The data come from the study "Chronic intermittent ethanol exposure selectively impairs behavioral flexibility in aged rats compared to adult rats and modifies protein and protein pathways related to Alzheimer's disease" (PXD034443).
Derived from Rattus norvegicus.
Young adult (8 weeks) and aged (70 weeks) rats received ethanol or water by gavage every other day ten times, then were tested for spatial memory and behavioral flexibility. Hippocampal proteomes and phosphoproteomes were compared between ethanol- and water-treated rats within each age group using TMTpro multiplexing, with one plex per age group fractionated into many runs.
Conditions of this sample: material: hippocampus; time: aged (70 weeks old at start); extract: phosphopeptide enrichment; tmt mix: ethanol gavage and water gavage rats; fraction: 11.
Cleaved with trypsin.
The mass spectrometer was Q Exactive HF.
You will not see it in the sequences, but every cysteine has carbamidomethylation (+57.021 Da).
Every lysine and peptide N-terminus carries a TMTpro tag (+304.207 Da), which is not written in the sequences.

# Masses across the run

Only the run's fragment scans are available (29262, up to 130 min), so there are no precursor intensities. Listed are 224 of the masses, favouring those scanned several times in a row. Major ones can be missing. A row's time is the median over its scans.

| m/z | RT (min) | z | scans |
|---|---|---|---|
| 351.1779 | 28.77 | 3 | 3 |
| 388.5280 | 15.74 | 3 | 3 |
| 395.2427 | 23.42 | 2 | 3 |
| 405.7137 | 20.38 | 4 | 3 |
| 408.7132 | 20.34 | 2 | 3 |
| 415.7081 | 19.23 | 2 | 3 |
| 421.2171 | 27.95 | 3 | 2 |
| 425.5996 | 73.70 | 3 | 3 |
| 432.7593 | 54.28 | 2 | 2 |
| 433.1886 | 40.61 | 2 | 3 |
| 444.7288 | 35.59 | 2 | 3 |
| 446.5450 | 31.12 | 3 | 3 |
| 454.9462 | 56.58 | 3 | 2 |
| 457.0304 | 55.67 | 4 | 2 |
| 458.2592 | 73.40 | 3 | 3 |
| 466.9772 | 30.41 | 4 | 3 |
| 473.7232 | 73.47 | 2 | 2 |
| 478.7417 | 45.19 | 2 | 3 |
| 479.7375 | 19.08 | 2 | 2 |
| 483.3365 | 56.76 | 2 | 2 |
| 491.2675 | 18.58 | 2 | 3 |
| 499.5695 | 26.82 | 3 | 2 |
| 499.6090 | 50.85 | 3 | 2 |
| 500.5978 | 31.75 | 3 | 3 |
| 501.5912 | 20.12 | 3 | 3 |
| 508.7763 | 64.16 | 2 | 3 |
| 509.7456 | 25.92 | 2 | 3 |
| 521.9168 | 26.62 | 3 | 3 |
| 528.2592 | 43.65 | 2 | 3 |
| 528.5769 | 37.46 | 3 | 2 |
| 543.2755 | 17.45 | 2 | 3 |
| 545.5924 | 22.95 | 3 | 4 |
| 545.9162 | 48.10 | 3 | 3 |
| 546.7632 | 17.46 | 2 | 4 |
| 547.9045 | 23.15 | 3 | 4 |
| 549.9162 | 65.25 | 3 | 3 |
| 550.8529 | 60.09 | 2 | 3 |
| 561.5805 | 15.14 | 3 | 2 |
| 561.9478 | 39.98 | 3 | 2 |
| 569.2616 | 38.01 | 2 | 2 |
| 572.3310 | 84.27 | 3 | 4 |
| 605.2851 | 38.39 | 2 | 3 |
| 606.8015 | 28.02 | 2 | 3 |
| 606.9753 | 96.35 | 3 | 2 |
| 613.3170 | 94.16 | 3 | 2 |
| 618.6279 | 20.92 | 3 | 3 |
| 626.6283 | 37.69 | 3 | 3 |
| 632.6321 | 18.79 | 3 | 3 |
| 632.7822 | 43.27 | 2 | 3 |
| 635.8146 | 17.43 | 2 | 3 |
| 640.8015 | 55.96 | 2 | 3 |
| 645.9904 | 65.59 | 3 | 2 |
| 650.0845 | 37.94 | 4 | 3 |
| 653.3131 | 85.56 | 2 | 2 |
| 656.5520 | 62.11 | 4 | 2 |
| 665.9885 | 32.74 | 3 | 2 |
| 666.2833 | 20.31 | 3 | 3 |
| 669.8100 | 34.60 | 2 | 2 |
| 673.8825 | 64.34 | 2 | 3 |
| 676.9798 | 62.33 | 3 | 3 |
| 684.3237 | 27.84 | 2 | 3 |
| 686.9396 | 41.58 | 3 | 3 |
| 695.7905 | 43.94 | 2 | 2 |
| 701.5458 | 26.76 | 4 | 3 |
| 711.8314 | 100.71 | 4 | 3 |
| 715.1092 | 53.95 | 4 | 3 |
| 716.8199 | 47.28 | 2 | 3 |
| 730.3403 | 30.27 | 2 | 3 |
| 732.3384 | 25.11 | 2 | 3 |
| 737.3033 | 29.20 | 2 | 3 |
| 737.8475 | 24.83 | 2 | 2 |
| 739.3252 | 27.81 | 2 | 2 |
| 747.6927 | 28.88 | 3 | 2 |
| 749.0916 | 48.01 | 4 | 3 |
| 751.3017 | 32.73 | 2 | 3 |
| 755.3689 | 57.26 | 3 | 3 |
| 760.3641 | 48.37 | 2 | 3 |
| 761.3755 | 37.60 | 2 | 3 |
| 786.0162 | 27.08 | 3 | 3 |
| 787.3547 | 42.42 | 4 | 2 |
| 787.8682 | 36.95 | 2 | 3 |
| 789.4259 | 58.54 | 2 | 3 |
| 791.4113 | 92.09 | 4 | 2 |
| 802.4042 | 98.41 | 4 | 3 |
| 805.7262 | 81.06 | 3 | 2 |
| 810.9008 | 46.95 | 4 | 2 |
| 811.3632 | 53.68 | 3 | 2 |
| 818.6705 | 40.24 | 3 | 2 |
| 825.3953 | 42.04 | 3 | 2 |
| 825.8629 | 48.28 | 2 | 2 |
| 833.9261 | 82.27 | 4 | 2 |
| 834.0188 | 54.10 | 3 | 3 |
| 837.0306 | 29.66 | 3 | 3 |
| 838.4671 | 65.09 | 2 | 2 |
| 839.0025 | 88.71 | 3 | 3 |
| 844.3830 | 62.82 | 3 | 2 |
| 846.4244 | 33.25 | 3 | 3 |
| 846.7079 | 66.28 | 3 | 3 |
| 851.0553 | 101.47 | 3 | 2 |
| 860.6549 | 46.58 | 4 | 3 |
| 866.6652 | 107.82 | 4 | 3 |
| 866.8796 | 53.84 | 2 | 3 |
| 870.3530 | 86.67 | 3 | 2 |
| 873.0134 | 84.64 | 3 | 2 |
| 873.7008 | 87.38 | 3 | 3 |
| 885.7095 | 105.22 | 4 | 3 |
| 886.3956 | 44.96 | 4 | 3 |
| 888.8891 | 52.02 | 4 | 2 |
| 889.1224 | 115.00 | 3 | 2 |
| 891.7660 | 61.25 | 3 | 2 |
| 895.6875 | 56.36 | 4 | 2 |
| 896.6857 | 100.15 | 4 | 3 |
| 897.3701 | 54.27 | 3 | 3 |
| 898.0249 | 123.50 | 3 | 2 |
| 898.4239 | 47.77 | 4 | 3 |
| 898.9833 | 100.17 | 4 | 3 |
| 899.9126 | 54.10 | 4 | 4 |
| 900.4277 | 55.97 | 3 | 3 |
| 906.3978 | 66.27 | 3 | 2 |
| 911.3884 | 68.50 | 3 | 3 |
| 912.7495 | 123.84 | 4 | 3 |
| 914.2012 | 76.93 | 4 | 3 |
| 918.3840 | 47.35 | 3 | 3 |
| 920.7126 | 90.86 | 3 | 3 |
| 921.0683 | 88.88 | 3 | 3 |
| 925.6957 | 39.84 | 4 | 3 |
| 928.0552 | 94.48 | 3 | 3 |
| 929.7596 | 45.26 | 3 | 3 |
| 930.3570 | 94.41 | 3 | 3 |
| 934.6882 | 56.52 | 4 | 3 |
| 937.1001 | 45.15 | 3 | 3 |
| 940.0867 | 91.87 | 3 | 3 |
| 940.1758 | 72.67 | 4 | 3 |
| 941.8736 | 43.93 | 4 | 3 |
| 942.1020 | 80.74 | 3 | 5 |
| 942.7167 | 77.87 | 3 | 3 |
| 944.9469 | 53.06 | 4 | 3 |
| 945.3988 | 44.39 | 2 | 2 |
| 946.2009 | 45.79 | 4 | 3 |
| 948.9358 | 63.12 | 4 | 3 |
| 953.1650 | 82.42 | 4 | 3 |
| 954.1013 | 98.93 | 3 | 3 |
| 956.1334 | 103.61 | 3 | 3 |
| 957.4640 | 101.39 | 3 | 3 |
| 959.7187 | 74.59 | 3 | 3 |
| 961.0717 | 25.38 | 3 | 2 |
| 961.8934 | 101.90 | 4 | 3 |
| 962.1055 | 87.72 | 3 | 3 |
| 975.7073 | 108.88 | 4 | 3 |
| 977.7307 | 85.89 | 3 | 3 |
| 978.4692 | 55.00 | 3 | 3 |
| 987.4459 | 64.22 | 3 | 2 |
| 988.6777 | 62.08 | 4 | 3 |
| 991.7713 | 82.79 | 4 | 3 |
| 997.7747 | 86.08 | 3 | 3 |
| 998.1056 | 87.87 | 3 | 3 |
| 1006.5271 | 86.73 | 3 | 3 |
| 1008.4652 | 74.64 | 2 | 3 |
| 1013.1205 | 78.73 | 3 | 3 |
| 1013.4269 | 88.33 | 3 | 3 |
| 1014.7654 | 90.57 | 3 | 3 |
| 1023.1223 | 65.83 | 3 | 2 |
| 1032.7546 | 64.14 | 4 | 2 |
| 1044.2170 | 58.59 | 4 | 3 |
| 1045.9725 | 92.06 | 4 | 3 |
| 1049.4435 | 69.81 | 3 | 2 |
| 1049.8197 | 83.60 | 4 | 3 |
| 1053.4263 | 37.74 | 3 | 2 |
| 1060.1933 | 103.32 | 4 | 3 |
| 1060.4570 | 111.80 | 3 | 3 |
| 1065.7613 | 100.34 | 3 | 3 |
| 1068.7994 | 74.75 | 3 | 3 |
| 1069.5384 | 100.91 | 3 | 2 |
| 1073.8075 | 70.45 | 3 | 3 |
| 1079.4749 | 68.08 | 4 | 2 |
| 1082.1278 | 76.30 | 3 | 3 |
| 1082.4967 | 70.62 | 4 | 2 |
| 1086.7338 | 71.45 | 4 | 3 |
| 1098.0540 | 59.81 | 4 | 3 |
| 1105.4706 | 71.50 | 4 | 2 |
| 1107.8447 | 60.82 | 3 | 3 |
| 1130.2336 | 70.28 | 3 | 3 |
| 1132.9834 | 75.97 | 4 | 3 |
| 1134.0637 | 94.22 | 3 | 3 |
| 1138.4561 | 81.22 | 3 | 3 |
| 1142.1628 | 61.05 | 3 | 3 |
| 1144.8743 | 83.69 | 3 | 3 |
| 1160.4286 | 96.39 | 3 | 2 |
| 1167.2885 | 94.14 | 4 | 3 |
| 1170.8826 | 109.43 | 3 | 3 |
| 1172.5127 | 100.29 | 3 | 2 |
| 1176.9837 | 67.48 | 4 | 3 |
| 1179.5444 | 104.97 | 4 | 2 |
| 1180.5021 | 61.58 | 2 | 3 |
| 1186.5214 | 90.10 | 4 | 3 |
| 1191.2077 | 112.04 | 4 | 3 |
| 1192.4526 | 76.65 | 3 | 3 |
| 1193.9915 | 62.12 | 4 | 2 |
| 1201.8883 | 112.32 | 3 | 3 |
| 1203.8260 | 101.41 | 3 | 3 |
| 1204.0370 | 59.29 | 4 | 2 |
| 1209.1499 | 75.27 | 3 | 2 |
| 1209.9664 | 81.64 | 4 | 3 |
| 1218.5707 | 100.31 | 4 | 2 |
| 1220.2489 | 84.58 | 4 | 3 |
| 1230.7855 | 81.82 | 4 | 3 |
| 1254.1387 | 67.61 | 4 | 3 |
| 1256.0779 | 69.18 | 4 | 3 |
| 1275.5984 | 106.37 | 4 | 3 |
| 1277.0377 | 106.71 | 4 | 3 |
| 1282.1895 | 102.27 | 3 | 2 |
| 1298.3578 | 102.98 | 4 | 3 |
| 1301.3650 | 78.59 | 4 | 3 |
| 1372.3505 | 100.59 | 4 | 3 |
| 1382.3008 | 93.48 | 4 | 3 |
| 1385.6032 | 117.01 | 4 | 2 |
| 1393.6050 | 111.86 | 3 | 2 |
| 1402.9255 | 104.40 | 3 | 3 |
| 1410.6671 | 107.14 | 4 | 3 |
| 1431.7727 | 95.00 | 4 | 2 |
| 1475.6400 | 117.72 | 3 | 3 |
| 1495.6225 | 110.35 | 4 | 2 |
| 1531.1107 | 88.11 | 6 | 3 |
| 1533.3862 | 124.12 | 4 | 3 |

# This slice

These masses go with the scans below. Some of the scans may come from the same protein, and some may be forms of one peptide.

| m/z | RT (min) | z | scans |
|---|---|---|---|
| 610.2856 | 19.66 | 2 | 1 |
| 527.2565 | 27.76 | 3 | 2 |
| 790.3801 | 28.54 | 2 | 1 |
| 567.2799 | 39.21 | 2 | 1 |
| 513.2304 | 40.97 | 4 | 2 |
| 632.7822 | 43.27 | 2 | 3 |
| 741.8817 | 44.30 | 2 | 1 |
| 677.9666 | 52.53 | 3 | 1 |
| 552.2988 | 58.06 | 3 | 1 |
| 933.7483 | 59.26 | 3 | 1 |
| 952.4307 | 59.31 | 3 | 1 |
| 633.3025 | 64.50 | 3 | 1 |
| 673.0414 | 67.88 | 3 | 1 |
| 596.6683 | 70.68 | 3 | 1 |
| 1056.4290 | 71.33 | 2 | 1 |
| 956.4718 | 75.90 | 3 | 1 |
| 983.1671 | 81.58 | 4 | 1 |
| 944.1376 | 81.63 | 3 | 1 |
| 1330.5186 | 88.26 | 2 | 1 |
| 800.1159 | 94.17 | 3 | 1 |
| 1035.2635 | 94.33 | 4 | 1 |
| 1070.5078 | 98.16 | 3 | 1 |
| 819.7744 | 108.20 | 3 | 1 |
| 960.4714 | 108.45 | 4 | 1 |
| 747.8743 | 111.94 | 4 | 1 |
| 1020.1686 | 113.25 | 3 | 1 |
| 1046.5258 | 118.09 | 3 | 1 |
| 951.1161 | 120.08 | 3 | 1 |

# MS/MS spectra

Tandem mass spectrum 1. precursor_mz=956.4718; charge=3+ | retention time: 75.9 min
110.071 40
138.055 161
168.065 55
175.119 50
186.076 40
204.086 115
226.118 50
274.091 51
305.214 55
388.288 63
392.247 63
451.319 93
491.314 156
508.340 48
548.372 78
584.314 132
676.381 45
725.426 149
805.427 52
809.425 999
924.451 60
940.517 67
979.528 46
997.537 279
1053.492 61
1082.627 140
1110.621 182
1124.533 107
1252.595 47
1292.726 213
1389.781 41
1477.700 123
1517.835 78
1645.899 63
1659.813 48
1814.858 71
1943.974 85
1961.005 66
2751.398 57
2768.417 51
Best match: SVPHTNGLLS[+79.9663]PQQAEDPGAPSPQR
Reliability: 99%
Peak identities: imm(H) = 110.071, y1 = 175.119, internal PQ = 226.118, tag ion = 305.214, b1 = 392.247, b2 = 491.314, y5 = 584.314, b4 = 725.426, y8 = 809.425, y9 = 924.451, b6 = 940.517, b7-H2O = 979.528, b7 = 997.537, y10 = 1053.492, a8 = 1082.627, b8 = 1110.621, y11 = 1124.533, y12 = 1252.595, b10-H3PO4 = 1292.726, b11-H3PO4 = 1389.781, y14 = 1477.700, b12-H3PO4 = 1517.835, b13-H3PO4 = 1645.899, y16-H3PO4 = 1659.813, b16-H3PO4 = 1961.005

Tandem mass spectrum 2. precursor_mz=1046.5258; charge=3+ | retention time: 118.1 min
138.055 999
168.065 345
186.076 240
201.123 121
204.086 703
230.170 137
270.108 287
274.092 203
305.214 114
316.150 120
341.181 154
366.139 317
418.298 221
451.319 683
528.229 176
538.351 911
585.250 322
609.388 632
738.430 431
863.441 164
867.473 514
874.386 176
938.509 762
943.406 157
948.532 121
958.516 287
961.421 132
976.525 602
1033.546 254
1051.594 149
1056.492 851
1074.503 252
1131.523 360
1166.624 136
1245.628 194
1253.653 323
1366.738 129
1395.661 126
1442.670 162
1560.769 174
Best match: LSS[+79.9663]SDSIGPDVTDILSDIAEEASK
Reliability: 40%
Alternatives: LS[+79.9663]SSDSIGPDVTDILSDIAEEASK, 30%; LSSS[+79.9663]DSIGPDVTDILSDIAEEASK, 25%
Peak identities, assuming the first: internal SI = 201.123, internal GPD = 270.108, tag ion = 305.214, internal DSI = 316.150, b1 = 418.298, y1 = 451.319, internal PDVTD = 528.229, y2 = 538.351, y3 = 609.388, y4 = 738.430, b6-H3PO4 = 863.441, y5 = 867.473, b5 = 874.386, y6 = 938.509, b6-H2O = 943.406, b6 = 961.421, b7-H3PO4 = 976.525, b8-H3PO4 = 1033.546, y7 = 1051.594, b7-H2O = 1056.492, b7 = 1074.503, b8 = 1131.523, y8 = 1166.624, b10-H3PO4 = 1245.628, y9 = 1253.653, y10 = 1366.738, b11 = 1442.670, b13-H3PO4 = 1560.769

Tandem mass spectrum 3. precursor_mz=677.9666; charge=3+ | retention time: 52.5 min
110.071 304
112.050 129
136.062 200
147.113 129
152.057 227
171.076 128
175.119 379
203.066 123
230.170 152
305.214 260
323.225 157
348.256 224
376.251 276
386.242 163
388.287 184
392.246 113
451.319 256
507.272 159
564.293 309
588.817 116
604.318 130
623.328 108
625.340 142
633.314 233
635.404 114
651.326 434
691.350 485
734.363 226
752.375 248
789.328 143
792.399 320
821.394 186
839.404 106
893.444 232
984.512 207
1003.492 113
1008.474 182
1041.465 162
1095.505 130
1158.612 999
Best match: SDGSTSSDTTSNS[+79.9663]FVR
Reliability: 98%
Peak identities: y1 = 175.119, internal SD = 203.066, tag ion = 305.214, b1 = 392.246, b2 = 507.272, b3 = 564.293, y5-H3PO4 = 604.318, a4 = 623.328, b4-H2O = 633.314, b4 = 651.326, y6-H3PO4 = 691.350, b5-H2O = 734.363, b5 = 752.375, y6 = 789.328, y7-H3PO4 = 792.399, b6-H2O = 821.394, b6 = 839.404, y8-H3PO4 = 893.444, y9-H3PO4 = 1008.474, b8 = 1041.465, y10-H3PO4 = 1095.505

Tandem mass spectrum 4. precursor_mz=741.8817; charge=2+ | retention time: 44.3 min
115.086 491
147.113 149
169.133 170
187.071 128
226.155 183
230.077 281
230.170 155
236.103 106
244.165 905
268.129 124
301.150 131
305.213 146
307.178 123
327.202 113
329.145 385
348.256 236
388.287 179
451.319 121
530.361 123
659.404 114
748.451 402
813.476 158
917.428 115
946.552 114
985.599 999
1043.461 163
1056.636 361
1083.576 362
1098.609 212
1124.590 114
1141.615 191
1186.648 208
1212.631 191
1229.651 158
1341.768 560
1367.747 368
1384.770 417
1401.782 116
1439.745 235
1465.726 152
Best match: unknown

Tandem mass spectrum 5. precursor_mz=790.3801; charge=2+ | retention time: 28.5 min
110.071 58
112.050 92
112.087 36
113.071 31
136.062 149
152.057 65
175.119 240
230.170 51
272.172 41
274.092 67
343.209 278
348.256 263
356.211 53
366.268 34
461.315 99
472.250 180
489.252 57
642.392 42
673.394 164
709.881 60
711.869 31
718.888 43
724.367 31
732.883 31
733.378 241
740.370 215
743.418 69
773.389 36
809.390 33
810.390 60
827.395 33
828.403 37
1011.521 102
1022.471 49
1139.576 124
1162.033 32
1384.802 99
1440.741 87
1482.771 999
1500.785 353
Best match: RPDS[+79.9663]PGQDAPR
Reliability: 99%
Peak identities: imm(R-NH3) = 112.087, y1 = 175.119, y2 = 272.172, y3 = 343.209, b1 = 461.315, b3 = 673.394, y7 = 740.370, y8-H3PO4 = 809.390, b8-H3PO4 = 1139.576

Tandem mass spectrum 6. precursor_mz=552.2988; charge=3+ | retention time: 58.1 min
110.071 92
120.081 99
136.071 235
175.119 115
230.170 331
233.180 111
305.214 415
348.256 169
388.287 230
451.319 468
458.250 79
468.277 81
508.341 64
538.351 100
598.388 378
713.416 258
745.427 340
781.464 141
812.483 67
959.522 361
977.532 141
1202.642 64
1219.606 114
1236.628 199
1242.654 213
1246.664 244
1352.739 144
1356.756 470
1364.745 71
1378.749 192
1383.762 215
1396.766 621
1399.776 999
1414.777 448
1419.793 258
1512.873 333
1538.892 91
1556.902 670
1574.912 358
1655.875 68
Best match: NRTS[+79.9663]VDFK
Reliability: 70%
Alternatives: NRT[+79.9663]SVDFK, 25%
Peak identities, assuming the first: imm(F) = 120.081, tag ion = 305.214, y1 = 451.319, y2 = 598.388, y3 = 713.416, b4-H3PO4 = 745.427, y4 = 812.483, b6-H3PO4 = 959.522, y7-NH3 = 1219.606, y7 = 1236.628

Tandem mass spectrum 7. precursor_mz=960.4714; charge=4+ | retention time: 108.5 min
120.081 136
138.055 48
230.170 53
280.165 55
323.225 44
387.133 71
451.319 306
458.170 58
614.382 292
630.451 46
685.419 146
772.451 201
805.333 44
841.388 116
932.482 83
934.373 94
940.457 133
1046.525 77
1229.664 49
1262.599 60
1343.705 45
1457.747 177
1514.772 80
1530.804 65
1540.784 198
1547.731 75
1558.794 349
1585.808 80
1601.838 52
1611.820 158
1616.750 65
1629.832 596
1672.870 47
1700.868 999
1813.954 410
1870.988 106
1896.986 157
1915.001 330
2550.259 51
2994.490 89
Best match: RPEFFTFGGNTAALTPLS[+79.9663]PSTSENCSAYK
Reliability: 95%
Peak identities: imm(F) = 120.081, y1 = 451.319, y2 = 614.382, y3 = 685.419, y4 = 772.451, y5 = 932.482, y6 = 1046.525, b7 = 1229.664, y8 = 1262.599, b9 = 1343.705, b10 = 1457.747, a11 = 1530.804, b11-H2O = 1540.784, y11 = 1547.731, b11 = 1558.794, a12 = 1601.838, b12-H2O = 1611.820, y12-H3PO4 = 1616.750, b12 = 1629.832, a13 = 1672.870, b13 = 1700.868, b14 = 1813.954, b15-H2O = 1896.986, b15 = 1915.001

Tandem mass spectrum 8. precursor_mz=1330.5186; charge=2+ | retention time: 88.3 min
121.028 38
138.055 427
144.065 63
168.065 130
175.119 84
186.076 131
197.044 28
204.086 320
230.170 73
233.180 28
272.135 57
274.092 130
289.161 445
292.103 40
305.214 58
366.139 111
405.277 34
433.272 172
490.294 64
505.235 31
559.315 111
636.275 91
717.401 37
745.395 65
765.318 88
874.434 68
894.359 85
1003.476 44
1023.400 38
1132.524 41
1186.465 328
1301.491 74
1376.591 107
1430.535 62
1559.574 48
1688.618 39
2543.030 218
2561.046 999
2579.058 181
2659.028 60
Best match: QGS[+79.9663]WEEEEDYEEEMTDNR
Reliability: 99%
Peak identities: y1 = 175.119, y2-NH3 = 272.135, y2 = 289.161, tag ion = 305.214, a1 = 405.277, b1 = 433.272, b2 = 490.294, y4 = 505.235, b3-H3PO4 = 559.315, y5 = 636.275, b4-H3PO4 = 745.395, y6 = 765.318, b5-H3PO4 = 874.434, y7 = 894.359, b6-H3PO4 = 1003.476, y8 = 1023.400, b7-H3PO4 = 1132.524, y9 = 1186.465, y10 = 1301.491, b9-H3PO4 = 1376.591, y11 = 1430.535, y12 = 1559.574, y13 = 1688.618

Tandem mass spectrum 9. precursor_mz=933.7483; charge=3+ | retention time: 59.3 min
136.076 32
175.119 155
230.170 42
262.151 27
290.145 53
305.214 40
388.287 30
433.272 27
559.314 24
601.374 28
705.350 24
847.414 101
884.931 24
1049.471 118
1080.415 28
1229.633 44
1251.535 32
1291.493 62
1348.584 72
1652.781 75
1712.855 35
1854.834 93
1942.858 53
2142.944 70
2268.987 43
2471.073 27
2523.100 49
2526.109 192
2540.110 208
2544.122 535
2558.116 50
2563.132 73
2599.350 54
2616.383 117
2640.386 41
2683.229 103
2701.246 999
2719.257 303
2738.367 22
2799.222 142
Best match: QGS[+79.9663]AESYTSRPSDSDVSLEEDR
Reliability: 80%
Alternatives: QGSAES[+79.9663]YTSRPSDSDVSLEEDR, 5%; something unlisted, 15%
Peak identities, assuming the first: imm(Y) = 136.076, y1 = 175.119, y2 = 290.145, tag ion = 305.214, b1 = 433.272, b3-H3PO4 = 559.314, y7 = 847.414, y9 = 1049.471, y11 = 1251.535, y12 = 1348.584, b13-H3PO4 = 1652.781, b15-H3PO4 = 1854.834, y17 = 1942.858, y19 = 2142.944, y21-H3PO4 = 2268.987, precursor = 2799.222

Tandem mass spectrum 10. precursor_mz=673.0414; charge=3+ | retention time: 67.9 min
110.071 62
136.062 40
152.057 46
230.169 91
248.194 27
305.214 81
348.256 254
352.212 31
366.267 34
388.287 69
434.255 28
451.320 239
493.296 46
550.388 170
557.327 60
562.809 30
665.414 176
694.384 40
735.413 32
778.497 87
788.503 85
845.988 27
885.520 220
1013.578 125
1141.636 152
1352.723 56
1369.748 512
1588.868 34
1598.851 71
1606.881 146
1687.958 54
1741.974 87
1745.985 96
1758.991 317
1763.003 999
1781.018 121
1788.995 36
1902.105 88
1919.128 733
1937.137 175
Best match: RQNLS[+79.9663]QQLDVK
Reliability: 99%
Peak identities: tag ion = 305.214, b3^2+ = 352.212, y1 = 451.320, y2 = 550.388, y3 = 665.414, y4 = 778.497, b5-H3PO4 = 885.520, b6-H3PO4 = 1013.578, b7-H3PO4 = 1141.636, b9-H3PO4 = 1369.748

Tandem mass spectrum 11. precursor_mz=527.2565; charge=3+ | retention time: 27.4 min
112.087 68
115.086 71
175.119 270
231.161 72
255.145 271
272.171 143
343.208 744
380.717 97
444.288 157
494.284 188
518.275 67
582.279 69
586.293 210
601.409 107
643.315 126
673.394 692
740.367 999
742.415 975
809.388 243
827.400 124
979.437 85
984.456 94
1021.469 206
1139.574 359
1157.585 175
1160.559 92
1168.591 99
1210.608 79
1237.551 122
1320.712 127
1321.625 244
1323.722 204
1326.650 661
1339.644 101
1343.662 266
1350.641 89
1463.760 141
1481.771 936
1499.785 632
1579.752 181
Same neutral mass as scan 5, at another charge. Shared peaks include that scan's b3, y1, y2, y3 and y7.
Best match: RPDS[+79.9663]PGQDAPR
Reliability: 99%
Peak identities: imm(R-NH3) = 112.087, y1 = 175.119, b1^2+ = 231.161, y2-NH3 = 255.145, y2 = 272.171, y3 = 343.208, y5 = 586.293, y6 = 643.315, b3 = 673.394, y7 = 740.367, b4-H3PO4 = 742.415, y8-H3PO4 = 809.388, y10-H3PO4 = 1021.469, b8-H3PO4 = 1139.574, b9-H3PO4 = 1210.608, b8 = 1237.551, precursor = 1579.752

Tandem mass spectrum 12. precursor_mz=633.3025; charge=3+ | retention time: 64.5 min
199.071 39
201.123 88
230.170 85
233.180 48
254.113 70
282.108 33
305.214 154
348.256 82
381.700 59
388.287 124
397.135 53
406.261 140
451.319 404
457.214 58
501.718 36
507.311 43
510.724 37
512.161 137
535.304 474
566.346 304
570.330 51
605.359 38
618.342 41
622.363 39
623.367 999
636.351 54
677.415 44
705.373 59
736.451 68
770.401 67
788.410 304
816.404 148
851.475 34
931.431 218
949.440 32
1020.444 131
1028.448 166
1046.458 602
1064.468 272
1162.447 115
Best match: TETS[+79.9663]EDDLGDK
Reliability: 98%
Peak identities: tag ion = 305.214, b1 = 406.261, y1 = 451.319, a2 = 507.311, b2 = 535.304, y2 = 566.346, y3-H2O = 605.359, b3-H2O = 618.342, y3 = 623.367, b3 = 636.351, b4-H3PO4 = 705.373, y4 = 736.451, y5 = 851.475, b6-H3PO4 = 949.440, b7-H3PO4 = 1064.468, b7 = 1162.447

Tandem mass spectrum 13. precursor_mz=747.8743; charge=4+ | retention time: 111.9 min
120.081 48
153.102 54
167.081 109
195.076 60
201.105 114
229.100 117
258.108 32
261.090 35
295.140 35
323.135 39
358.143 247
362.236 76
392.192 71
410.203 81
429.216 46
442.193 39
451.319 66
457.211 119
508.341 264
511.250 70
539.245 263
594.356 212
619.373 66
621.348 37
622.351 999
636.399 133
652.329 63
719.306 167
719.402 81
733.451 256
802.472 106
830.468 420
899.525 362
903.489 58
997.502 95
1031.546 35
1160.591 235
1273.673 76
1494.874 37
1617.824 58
Best match: GPYPPSQEIPMEVFDPS[+79.9663]PQGK
Reliability: 99%
Peak identities: imm(F) = 120.081, internal PM-CO = 201.105, internal PM = 229.100, internal QE = 258.108, internal ME = 261.090, internal PME = 358.143, b1 = 362.236, internal PPSQ = 410.203, internal PSQE = 442.193, y1 = 451.319, internal PMEV = 457.211, y2 = 508.341, internal PPSQE = 539.245, a3 = 594.356, y3-NH3 = 619.373, b3 = 622.351, y3 = 636.399, internal PPSQEI = 652.329, internal PMEVFD = 719.306, b4 = 719.402, y4 = 733.451, y5-H3PO4 = 802.472, y6-H3PO4 = 899.525, b6 = 903.489, y6 = 997.502, b7 = 1031.546, b8 = 1160.591, b9 = 1273.673, y12-H3PO4 = 1617.824

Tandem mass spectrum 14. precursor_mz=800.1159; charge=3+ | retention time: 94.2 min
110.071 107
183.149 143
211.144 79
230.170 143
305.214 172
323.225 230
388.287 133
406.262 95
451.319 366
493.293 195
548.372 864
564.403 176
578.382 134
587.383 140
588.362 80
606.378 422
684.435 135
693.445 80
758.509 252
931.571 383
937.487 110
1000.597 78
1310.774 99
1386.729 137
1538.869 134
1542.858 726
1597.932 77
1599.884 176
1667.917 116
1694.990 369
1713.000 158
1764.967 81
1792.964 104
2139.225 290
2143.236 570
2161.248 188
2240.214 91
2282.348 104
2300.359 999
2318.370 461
Best match: TSLPPISPGRYS[+79.9663]PIPK
Reliability: 98%
Peak identities: internal LP-CO = 183.149, internal LP = 211.144, tag ion = 305.214, b1 = 406.262, y1 = 451.319, b2 = 493.293, y2 = 548.372, a3 = 578.382, b3-H2O = 588.362, b3 = 606.378, y4 = 758.509, b7 = 1000.597, b10 = 1310.774, b12-H3PO4 = 1542.858, y12-H3PO4 = 1597.932, y13-H3PO4 = 1694.990, y13 = 1792.964

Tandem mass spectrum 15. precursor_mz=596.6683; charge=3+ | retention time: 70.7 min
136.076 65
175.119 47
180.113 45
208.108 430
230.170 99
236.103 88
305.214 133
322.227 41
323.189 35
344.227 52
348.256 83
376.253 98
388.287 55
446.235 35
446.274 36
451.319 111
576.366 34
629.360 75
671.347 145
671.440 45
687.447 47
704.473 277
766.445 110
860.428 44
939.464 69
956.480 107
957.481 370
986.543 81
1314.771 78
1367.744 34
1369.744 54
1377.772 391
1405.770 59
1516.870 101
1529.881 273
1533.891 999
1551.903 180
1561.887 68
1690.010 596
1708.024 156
Best match: AIS[+79.9663]LEGEPRK
Reliability: 90%
Peak identities: tag ion = 305.214, y3-NH3^2+ = 344.227, a1 = 348.256, b1 = 376.253, y1 = 451.319, b4-H3PO4 = 671.440, y3-NH3 = 687.447, y3 = 704.473, b7-H3PO4 = 986.543, y9-H3PO4 = 1314.771

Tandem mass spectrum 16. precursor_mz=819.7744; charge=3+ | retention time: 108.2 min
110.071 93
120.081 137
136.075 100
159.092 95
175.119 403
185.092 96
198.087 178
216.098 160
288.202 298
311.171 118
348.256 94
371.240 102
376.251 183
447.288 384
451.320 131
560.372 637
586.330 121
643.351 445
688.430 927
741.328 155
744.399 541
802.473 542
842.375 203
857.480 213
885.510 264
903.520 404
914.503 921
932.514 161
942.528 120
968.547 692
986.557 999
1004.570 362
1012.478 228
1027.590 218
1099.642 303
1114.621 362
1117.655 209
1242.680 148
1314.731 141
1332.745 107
Best match: AALQNTTLQSLGLTGGSAT[+79.9663]IR
Reliability: 80%
Alternatives: AALQNTTLQSLGLTGGS[+79.9663]ATIR, 15%
Peak identities, assuming the first: y1 = 175.119, internal NT-H2O = 198.087, internal NT = 216.098, y2 = 288.202, a1 = 348.256, y3-H3PO4 = 371.240, b1 = 376.251, b2 = 447.288, b3 = 560.372, y6-H3PO4 = 586.330, y7-H3PO4 = 643.351, b4 = 688.430, y7 = 741.328, y8-H3PO4 = 744.399, b5 = 802.473, y8 = 842.375, y9-H3PO4 = 857.480, b6-H2O = 885.510, b6 = 903.520, y10-H3PO4 = 914.503, b7-H2O = 986.557, b7 = 1004.570, y10 = 1012.478, y11-H3PO4 = 1027.590, b8-H2O = 1099.642, y12-H3PO4 = 1114.621, b8 = 1117.655, y13-H3PO4 = 1242.680, b10-H2O = 1314.731, b10 = 1332.745

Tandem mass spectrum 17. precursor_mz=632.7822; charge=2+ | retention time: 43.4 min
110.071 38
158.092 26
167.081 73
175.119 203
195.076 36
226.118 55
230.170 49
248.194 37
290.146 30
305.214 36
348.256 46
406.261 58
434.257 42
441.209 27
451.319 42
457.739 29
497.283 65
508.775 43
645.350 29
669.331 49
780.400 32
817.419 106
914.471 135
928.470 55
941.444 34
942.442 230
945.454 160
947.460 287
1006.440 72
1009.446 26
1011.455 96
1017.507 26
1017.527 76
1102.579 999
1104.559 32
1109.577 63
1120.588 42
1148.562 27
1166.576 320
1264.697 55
Best match: EM[+15.9949]QVS[+79.9663]DR
Reliability: 50%
Alternatives: something unlisted, 50%
Peak identities: y1-NH3 = 158.092, y1 = 175.119, y2 = 290.146, tag ion = 305.214, a1 = 406.261, b1 = 434.257, b3-CH4SO = 645.350

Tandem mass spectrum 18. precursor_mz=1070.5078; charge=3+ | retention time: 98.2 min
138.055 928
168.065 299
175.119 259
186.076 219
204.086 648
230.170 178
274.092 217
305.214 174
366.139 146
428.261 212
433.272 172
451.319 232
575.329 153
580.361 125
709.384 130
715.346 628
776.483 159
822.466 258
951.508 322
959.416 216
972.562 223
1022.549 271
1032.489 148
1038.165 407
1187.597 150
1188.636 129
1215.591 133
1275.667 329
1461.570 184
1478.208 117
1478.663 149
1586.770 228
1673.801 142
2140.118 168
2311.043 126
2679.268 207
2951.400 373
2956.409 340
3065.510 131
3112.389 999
Best match: unidentified

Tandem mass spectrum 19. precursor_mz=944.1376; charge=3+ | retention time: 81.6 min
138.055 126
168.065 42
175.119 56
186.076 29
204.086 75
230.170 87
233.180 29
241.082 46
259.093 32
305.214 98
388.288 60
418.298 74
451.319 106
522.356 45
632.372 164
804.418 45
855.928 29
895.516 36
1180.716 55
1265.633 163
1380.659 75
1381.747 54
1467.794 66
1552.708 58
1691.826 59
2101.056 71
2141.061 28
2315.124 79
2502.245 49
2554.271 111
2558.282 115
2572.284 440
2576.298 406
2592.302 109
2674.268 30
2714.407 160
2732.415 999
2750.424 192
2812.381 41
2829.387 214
Best match: LSSSKS[+79.9663]GDN[+0.9840]SSSSLGDVVTGTR
Reliability: 90%
Peak identities: y1 = 175.119, tag ion = 305.214, b1 = 418.298, y6 = 632.372, y8 = 804.418, b6-H3PO4 = 1180.716, y13 = 1265.633, y14 = 1380.659, b9-H3PO4 = 1467.794, y16 = 1552.708, b16-H3PO4 = 2101.056, y19-H3PO4 = 2141.061, y21-H3PO4 = 2315.124

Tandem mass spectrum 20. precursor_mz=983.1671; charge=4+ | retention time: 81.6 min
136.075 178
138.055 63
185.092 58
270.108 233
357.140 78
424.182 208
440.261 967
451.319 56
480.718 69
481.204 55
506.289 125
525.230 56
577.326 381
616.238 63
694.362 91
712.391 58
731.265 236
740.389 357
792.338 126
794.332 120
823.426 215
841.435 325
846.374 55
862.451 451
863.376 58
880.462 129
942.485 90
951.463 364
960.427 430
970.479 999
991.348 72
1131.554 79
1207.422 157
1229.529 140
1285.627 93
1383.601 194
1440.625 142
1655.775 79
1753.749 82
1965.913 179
Best match: NSAYTEPGDSCVDMETDPSEGPGPGDPAGGGT[+79.9663]PPAR
Reliability: 90%
Peak identities: imm(Y) = 136.075, internal PS = 185.092, internal PGD = 270.108, internal PGDS = 357.140, internal PGPGD = 424.182, y4 = 440.261, y10^2+ = 480.718, b2 = 506.289, internal PSEGPG = 525.230, b3 = 577.326, internal PGDSCV = 616.238, y8-H3PO4 = 694.362, a4 = 712.391, b4 = 740.389, y8 = 792.338, b5-H2O = 823.426, b5 = 841.435, y10-H3PO4 = 862.451, y9 = 863.376, a6 = 942.485, y10 = 960.427, b6 = 970.479, y13-H3PO4 = 1131.554, y13 = 1229.529, y15-H3PO4 = 1285.627, y15 = 1383.601, y16 = 1440.625, y19-H3PO4 = 1655.775, y19 = 1753.749

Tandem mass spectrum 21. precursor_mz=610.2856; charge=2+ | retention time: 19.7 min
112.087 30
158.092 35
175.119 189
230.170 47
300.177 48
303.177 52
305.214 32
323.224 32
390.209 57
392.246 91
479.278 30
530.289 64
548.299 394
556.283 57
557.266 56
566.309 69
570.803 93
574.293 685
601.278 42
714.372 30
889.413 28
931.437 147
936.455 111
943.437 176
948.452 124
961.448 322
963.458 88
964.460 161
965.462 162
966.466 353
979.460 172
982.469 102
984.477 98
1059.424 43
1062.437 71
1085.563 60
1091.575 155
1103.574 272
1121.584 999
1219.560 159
Best match: SSS[+79.9663]PSSQR
Reliability: 98%
Peak identities: imm(R-NH3) = 112.087, y1-NH3 = 158.092, y1 = 175.119, y2 = 303.177, tag ion = 305.214, y3 = 390.209, b1 = 392.246, b2 = 479.278, b3-H3PO4 = 548.299, y5-H2O = 556.283, y5-NH3 = 557.266, y5 = 574.293, precursor-H2O^2+ = 601.278, precursor = 1219.560

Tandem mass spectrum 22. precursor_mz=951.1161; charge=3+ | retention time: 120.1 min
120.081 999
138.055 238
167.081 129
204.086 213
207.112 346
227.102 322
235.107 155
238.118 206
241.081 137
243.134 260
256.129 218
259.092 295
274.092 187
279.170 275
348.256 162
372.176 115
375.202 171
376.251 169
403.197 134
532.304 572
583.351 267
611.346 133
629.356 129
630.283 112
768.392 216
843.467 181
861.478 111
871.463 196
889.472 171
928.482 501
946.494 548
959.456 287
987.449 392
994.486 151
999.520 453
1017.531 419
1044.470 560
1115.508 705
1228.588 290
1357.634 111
Best match: ASS[+79.9663]PPYGALEEELEPEPSAFSFL
Reliability: 90%
Alternatives: AS[+79.9663]SPPYGALEEELEPEPSAFSFL, 10%
Peak identities, assuming the first: imm(F) = 120.081, internal FS-CO = 207.112, internal EP = 227.102, internal FS = 235.107, internal PSA-H2O = 238.118, internal EE-H2O = 241.081, internal LE = 243.134, internal PSA = 256.129, internal EE = 259.092, y2 = 279.170, a1 = 348.256, internal LEE = 372.176, b1 = 376.251, internal PSAF = 403.197, b3-H3PO4 = 532.304, b4-H3PO4 = 629.356, b3 = 630.283, y7 = 768.392, b6-H3PO4 = 889.472, b7-H3PO4 = 946.494, a6 = 959.456, b6 = 987.449, y9 = 994.486, b8-H3PO4 = 1017.531, b7 = 1044.470, b8 = 1115.508, b9 = 1228.588, b10 = 1357.634

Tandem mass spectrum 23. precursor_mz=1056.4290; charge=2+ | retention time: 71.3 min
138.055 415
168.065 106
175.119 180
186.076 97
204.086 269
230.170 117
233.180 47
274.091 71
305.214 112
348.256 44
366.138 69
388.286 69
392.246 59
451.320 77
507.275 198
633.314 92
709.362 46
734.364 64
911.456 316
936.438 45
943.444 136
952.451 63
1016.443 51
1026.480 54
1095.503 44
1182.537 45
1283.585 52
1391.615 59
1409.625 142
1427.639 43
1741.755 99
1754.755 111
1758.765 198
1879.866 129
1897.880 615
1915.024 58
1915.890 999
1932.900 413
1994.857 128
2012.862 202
Relative to scan 3, this peptide measures about 79.97 Da heavier. Shared peaks include that scan's b1, b2 and y1.
Best match: SDGS[+79.9663]TSS[+79.9663]DTTSNSFVR
Reliability: 80%
Alternatives: SDGS[+79.9663]TS[+79.9663]SDTTSNSFVR, 10%
Peak identities, assuming the first: y1 = 175.119, tag ion = 305.214, b1 = 392.246, b2 = 507.275, b4-H3PO4 = 633.314, y6 = 709.362, b5-H3PO4 = 734.364, y8 = 911.456, y9 = 1026.480, y10-H3PO4 = 1095.503, y11-H3PO4 = 1182.537, y12-H3PO4 = 1283.585

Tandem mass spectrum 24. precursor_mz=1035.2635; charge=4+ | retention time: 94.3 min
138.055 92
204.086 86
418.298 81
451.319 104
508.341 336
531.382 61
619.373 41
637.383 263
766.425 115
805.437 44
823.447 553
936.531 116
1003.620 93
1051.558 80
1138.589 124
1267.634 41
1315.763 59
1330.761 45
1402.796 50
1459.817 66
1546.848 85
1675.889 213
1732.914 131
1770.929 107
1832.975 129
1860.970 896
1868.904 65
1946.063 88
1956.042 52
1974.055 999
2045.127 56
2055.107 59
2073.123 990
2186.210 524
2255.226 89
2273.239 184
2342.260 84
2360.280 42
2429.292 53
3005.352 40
Best match: LIAASSRPSQSGSEGQLVLSSS[+79.9663]QSEESDLGEEGK
Reliability: 45%
Alternatives: LIAASSRPSQSGSEGQLVLSS[+79.9663]SQSEESDLGEEGK, 25%; LIAASSRPSQSGSEGQLVLSSSQS[+79.9663]EESDLGEEGK, 20%; LIAASSRPSQSGSEGQLVLS[+79.9663]SSQSEESDLGEEGK, 10%
Peak identities, assuming the first: b1 = 418.298, y1 = 451.319, y2 = 508.341, b2 = 531.382, y3-H2O = 619.373, y3 = 637.383, y4 = 766.425, y5-H2O = 805.437, y5 = 823.447, y6 = 936.531, b7 = 1003.620, y7 = 1051.558, y8 = 1138.589, y9 = 1267.634, b10 = 1315.763, b11 = 1402.796, b12 = 1459.817, b13 = 1546.848, b14 = 1675.889, b15 = 1732.914, a16 = 1832.975, b16 = 1860.970, a17 = 1946.063, b17-H2O = 1956.042, b17 = 1974.055, a18 = 2045.127, b18-H2O = 2055.107, b18 = 2073.123, b19 = 2186.210, b20-H2O = 2255.226, b20 = 2273.239, b21-H2O = 2342.260, b21 = 2360.280, b22-H3PO4 = 2429.292

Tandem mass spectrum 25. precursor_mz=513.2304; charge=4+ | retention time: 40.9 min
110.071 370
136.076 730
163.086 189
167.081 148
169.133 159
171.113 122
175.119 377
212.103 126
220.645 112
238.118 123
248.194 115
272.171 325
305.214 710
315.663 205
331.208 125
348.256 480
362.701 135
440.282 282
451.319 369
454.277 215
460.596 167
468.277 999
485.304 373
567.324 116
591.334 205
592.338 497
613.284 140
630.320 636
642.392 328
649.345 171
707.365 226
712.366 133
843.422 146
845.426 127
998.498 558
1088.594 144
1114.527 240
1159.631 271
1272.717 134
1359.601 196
Best match: YQDEDGPHDHS[+79.9663]LPR
Reliability: 90%
Peak identities: imm(H) = 110.071, imm(Y) = 136.076, y1 = 175.119, y2 = 272.171, tag ion = 305.214, a1 = 440.282, y4-H3PO4 = 454.277, b1 = 468.277, y5-H3PO4 = 591.334, y7-H3PO4 = 843.422

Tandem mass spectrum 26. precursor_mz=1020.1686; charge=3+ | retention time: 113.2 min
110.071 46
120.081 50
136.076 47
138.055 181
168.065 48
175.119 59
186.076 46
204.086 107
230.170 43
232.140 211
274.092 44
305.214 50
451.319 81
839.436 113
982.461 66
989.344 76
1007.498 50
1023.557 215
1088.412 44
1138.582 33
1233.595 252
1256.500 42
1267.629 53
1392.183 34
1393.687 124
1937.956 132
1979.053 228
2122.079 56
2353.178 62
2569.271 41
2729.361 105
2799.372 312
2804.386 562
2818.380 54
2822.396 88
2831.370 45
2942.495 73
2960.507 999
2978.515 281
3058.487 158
Best match: S[+79.9663]FSMQDLTLIRDEDALPLQGPDGR
Reliability: 65%
Alternatives: SFS[+79.9663]MQDLTLIRDEDALPLQGPDGR, 25%
Peak identities, assuming the first: imm(F) = 120.081, y1 = 175.119, y2 = 232.140, tag ion = 305.214, y8 = 839.436, b6-H3PO4 = 982.461, y10 = 1023.557, y11 = 1138.582, y12 = 1267.629, b14-H3PO4 = 1937.956, y18 = 1979.053, b16-H3PO4 = 2122.079, y21 = 2353.178, y23-H2O = 2569.271, b22-H3PO4 = 2729.361, precursor = 3058.487

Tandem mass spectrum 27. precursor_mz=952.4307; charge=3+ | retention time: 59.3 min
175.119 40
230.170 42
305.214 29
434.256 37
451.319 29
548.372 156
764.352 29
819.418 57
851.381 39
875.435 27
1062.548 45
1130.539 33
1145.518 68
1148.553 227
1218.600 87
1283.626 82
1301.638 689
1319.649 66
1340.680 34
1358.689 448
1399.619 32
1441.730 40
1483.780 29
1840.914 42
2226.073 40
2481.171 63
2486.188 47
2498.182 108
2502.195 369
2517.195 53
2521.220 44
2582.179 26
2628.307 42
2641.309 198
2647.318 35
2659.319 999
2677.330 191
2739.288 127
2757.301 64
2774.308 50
Best match: EQGAESRS[+79.9663]ST[+79.9663]PLPTVSSSAENTR
Reliability: 45%
Alternatives: EQGAESRSS[+79.9663]T[+79.9663]PLPTVSSSAENTR, 40%; something unlisted, 15%
Peak identities, assuming the first: y1 = 175.119, tag ion = 305.214, b1 = 434.256, y7 = 764.352, b5 = 819.418, y8 = 851.381, b7 = 1062.548, y11-H2O = 1130.539, y11 = 1148.553, b9-H3PO4 = 1218.600, y13-H2O = 1340.680, y13 = 1358.689, b10-H3PO4 = 1399.619, y14-H3PO4 = 1441.730

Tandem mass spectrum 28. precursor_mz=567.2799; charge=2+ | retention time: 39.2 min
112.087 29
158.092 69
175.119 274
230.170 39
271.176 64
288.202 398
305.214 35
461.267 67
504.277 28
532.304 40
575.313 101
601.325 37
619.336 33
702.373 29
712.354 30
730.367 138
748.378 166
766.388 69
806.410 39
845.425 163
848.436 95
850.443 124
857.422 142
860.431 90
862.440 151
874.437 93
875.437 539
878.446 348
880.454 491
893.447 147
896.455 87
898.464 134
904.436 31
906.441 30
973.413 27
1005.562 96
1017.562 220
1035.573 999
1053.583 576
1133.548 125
Best match: S[+79.9663]SASELR
Reliability: 50%
Alternatives: SS[+79.9663]ASELR, 50%
Peak identities, assuming the first: imm(R-NH3) = 112.087, y1-NH3 = 158.092, y1 = 175.119, y2-NH3 = 271.176, y2 = 288.202, tag ion = 305.214, b2-H3PO4 = 461.267, y4 = 504.277, b3-H3PO4 = 532.304, y5 = 575.313, b4-H3PO4 = 619.336, b5-H3PO4 = 748.378, precursor = 1133.548

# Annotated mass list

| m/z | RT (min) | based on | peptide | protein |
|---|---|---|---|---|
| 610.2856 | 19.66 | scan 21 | SSS[+79.9663]PSSQR | Tmpo |
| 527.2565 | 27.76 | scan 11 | RPDS[+79.9663]PGQDAPR | Amer2 |
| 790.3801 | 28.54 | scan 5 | RPDS[+79.9663]PGQDAPR | Amer2 |
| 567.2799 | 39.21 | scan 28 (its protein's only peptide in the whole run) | S[+79.9663]SASELR (site uncertain) | Fam171a2 (rests on one peptide) |
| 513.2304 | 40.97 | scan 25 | YQDEDGPHDHS[+79.9663]LPR | Dlg2 |
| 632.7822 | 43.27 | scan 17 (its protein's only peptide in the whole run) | EM[+15.9949]QVS[+79.9663]DR (uncertain) | Oprl1, if the peptide is right (rests on one peptide) |
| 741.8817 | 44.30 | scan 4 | unlabelled | - |
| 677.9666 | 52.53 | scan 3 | SDGSTSSDTTSNS[+79.9663]FVR | Cacnb1 |
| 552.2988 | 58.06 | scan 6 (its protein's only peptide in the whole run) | NRTS[+79.9663]VDFK (site uncertain) | Nt5c2 (rests on one peptide) |
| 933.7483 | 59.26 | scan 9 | QGS[+79.9663]AESYTSRPSDSDVSLEEDR (site uncertain) | Cacnb1 |
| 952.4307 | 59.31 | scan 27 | EQGAESRS[+79.9663]ST[+79.9663]PLPTVSSSAENTR (site uncertain) | Tmpo |
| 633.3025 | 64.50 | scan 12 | TETS[+79.9663]EDDLGDK | Reep2 |
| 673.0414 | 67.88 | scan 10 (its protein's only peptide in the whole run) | RQNLS[+79.9663]QQLDVK | Atp2b4 (rests on one peptide) |
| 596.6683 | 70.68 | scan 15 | AIS[+79.9663]LEGEPRK | Dlg2 |
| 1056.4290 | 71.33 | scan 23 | SDGS[+79.9663]TSS[+79.9663]DTTSNSFVR (site uncertain) | Cacnb1 |
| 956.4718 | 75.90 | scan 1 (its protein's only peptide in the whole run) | SVPHTNGLLS[+79.9663]PQQAEDPGAPSPQR | Tbr1 (rests on one peptide) |
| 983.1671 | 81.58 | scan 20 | NSAYTEPGDSCVDMETDPSEGPGPGDPAGGGT[+79.9663]PPAR | a variant or close relative of Cacnb1 |
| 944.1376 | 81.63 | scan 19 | LSSSKS[+79.9663]GDN[+0.9840]SSSSLGDVVTGTR | Cacnb1 |
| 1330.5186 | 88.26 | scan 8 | QGS[+79.9663]WEEEEDYEEEMTDNR | Cacnb1 |
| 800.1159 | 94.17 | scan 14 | TSLPPISPGRYS[+79.9663]PIPK | Dlg2 |
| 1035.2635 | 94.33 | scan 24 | LIAASSRPSQSGSEGQLVLSSS[+79.9663]QSEESDLGEEGK (site uncertain) | Appl1 |
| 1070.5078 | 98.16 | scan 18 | unlabelled | - |
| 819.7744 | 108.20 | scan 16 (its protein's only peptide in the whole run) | AALQNTTLQSLGLTGGSAT[+79.9663]IR (site uncertain) | Aspscr1 (rests on one peptide) |
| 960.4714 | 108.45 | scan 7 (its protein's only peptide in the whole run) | RPEFFTFGGNTAALTPLS[+79.9663]PSTSENCSAYK | Trappc8 (rests on one peptide) |
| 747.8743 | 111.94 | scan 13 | GPYPPSQEIPMEVFDPS[+79.9663]PQGK | Cacnb1 |
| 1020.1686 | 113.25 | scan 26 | S[+79.9663]FSMQDLTLIRDEDALPLQGPDGR (site uncertain) | Reep2 |
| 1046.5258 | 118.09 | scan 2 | LSS[+79.9663]SDSIGPDVTDILSDIAEEASK (site uncertain) | Med1 |
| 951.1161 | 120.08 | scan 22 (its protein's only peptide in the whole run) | ASS[+79.9663]PPYGALEEELEPEPSAFSFL (site uncertain) | Spata2L (rests on one peptide) |

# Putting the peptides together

- Scans 3, 8, 9, 13, 19, 20 and 23: 6 peptides of Voltage-dependent L-type calcium channel subunit beta-1 (Cacnb1, P54283) or of its close relatives.
- Scans 12 and 26: 2 peptides of Receptor expression-enhancing protein (Reep2, A0A0G2K1L5). These scans cover residues 157-180 and 214-224 of its 261 residues.
- Scans 14, 15 and 25: 3 peptides of Disks large homolog 2 (Dlg2, Q63622). These scans cover residues 18-31, 317-332 and 412-421 of its 852 residues.
- Scans 21 and 27: 2 peptides of Solute carrier family 25 member 3 (Tmpo, A0A8I6AFR4). These scans cover residues 150-172 and 289-296 of its 692 residues.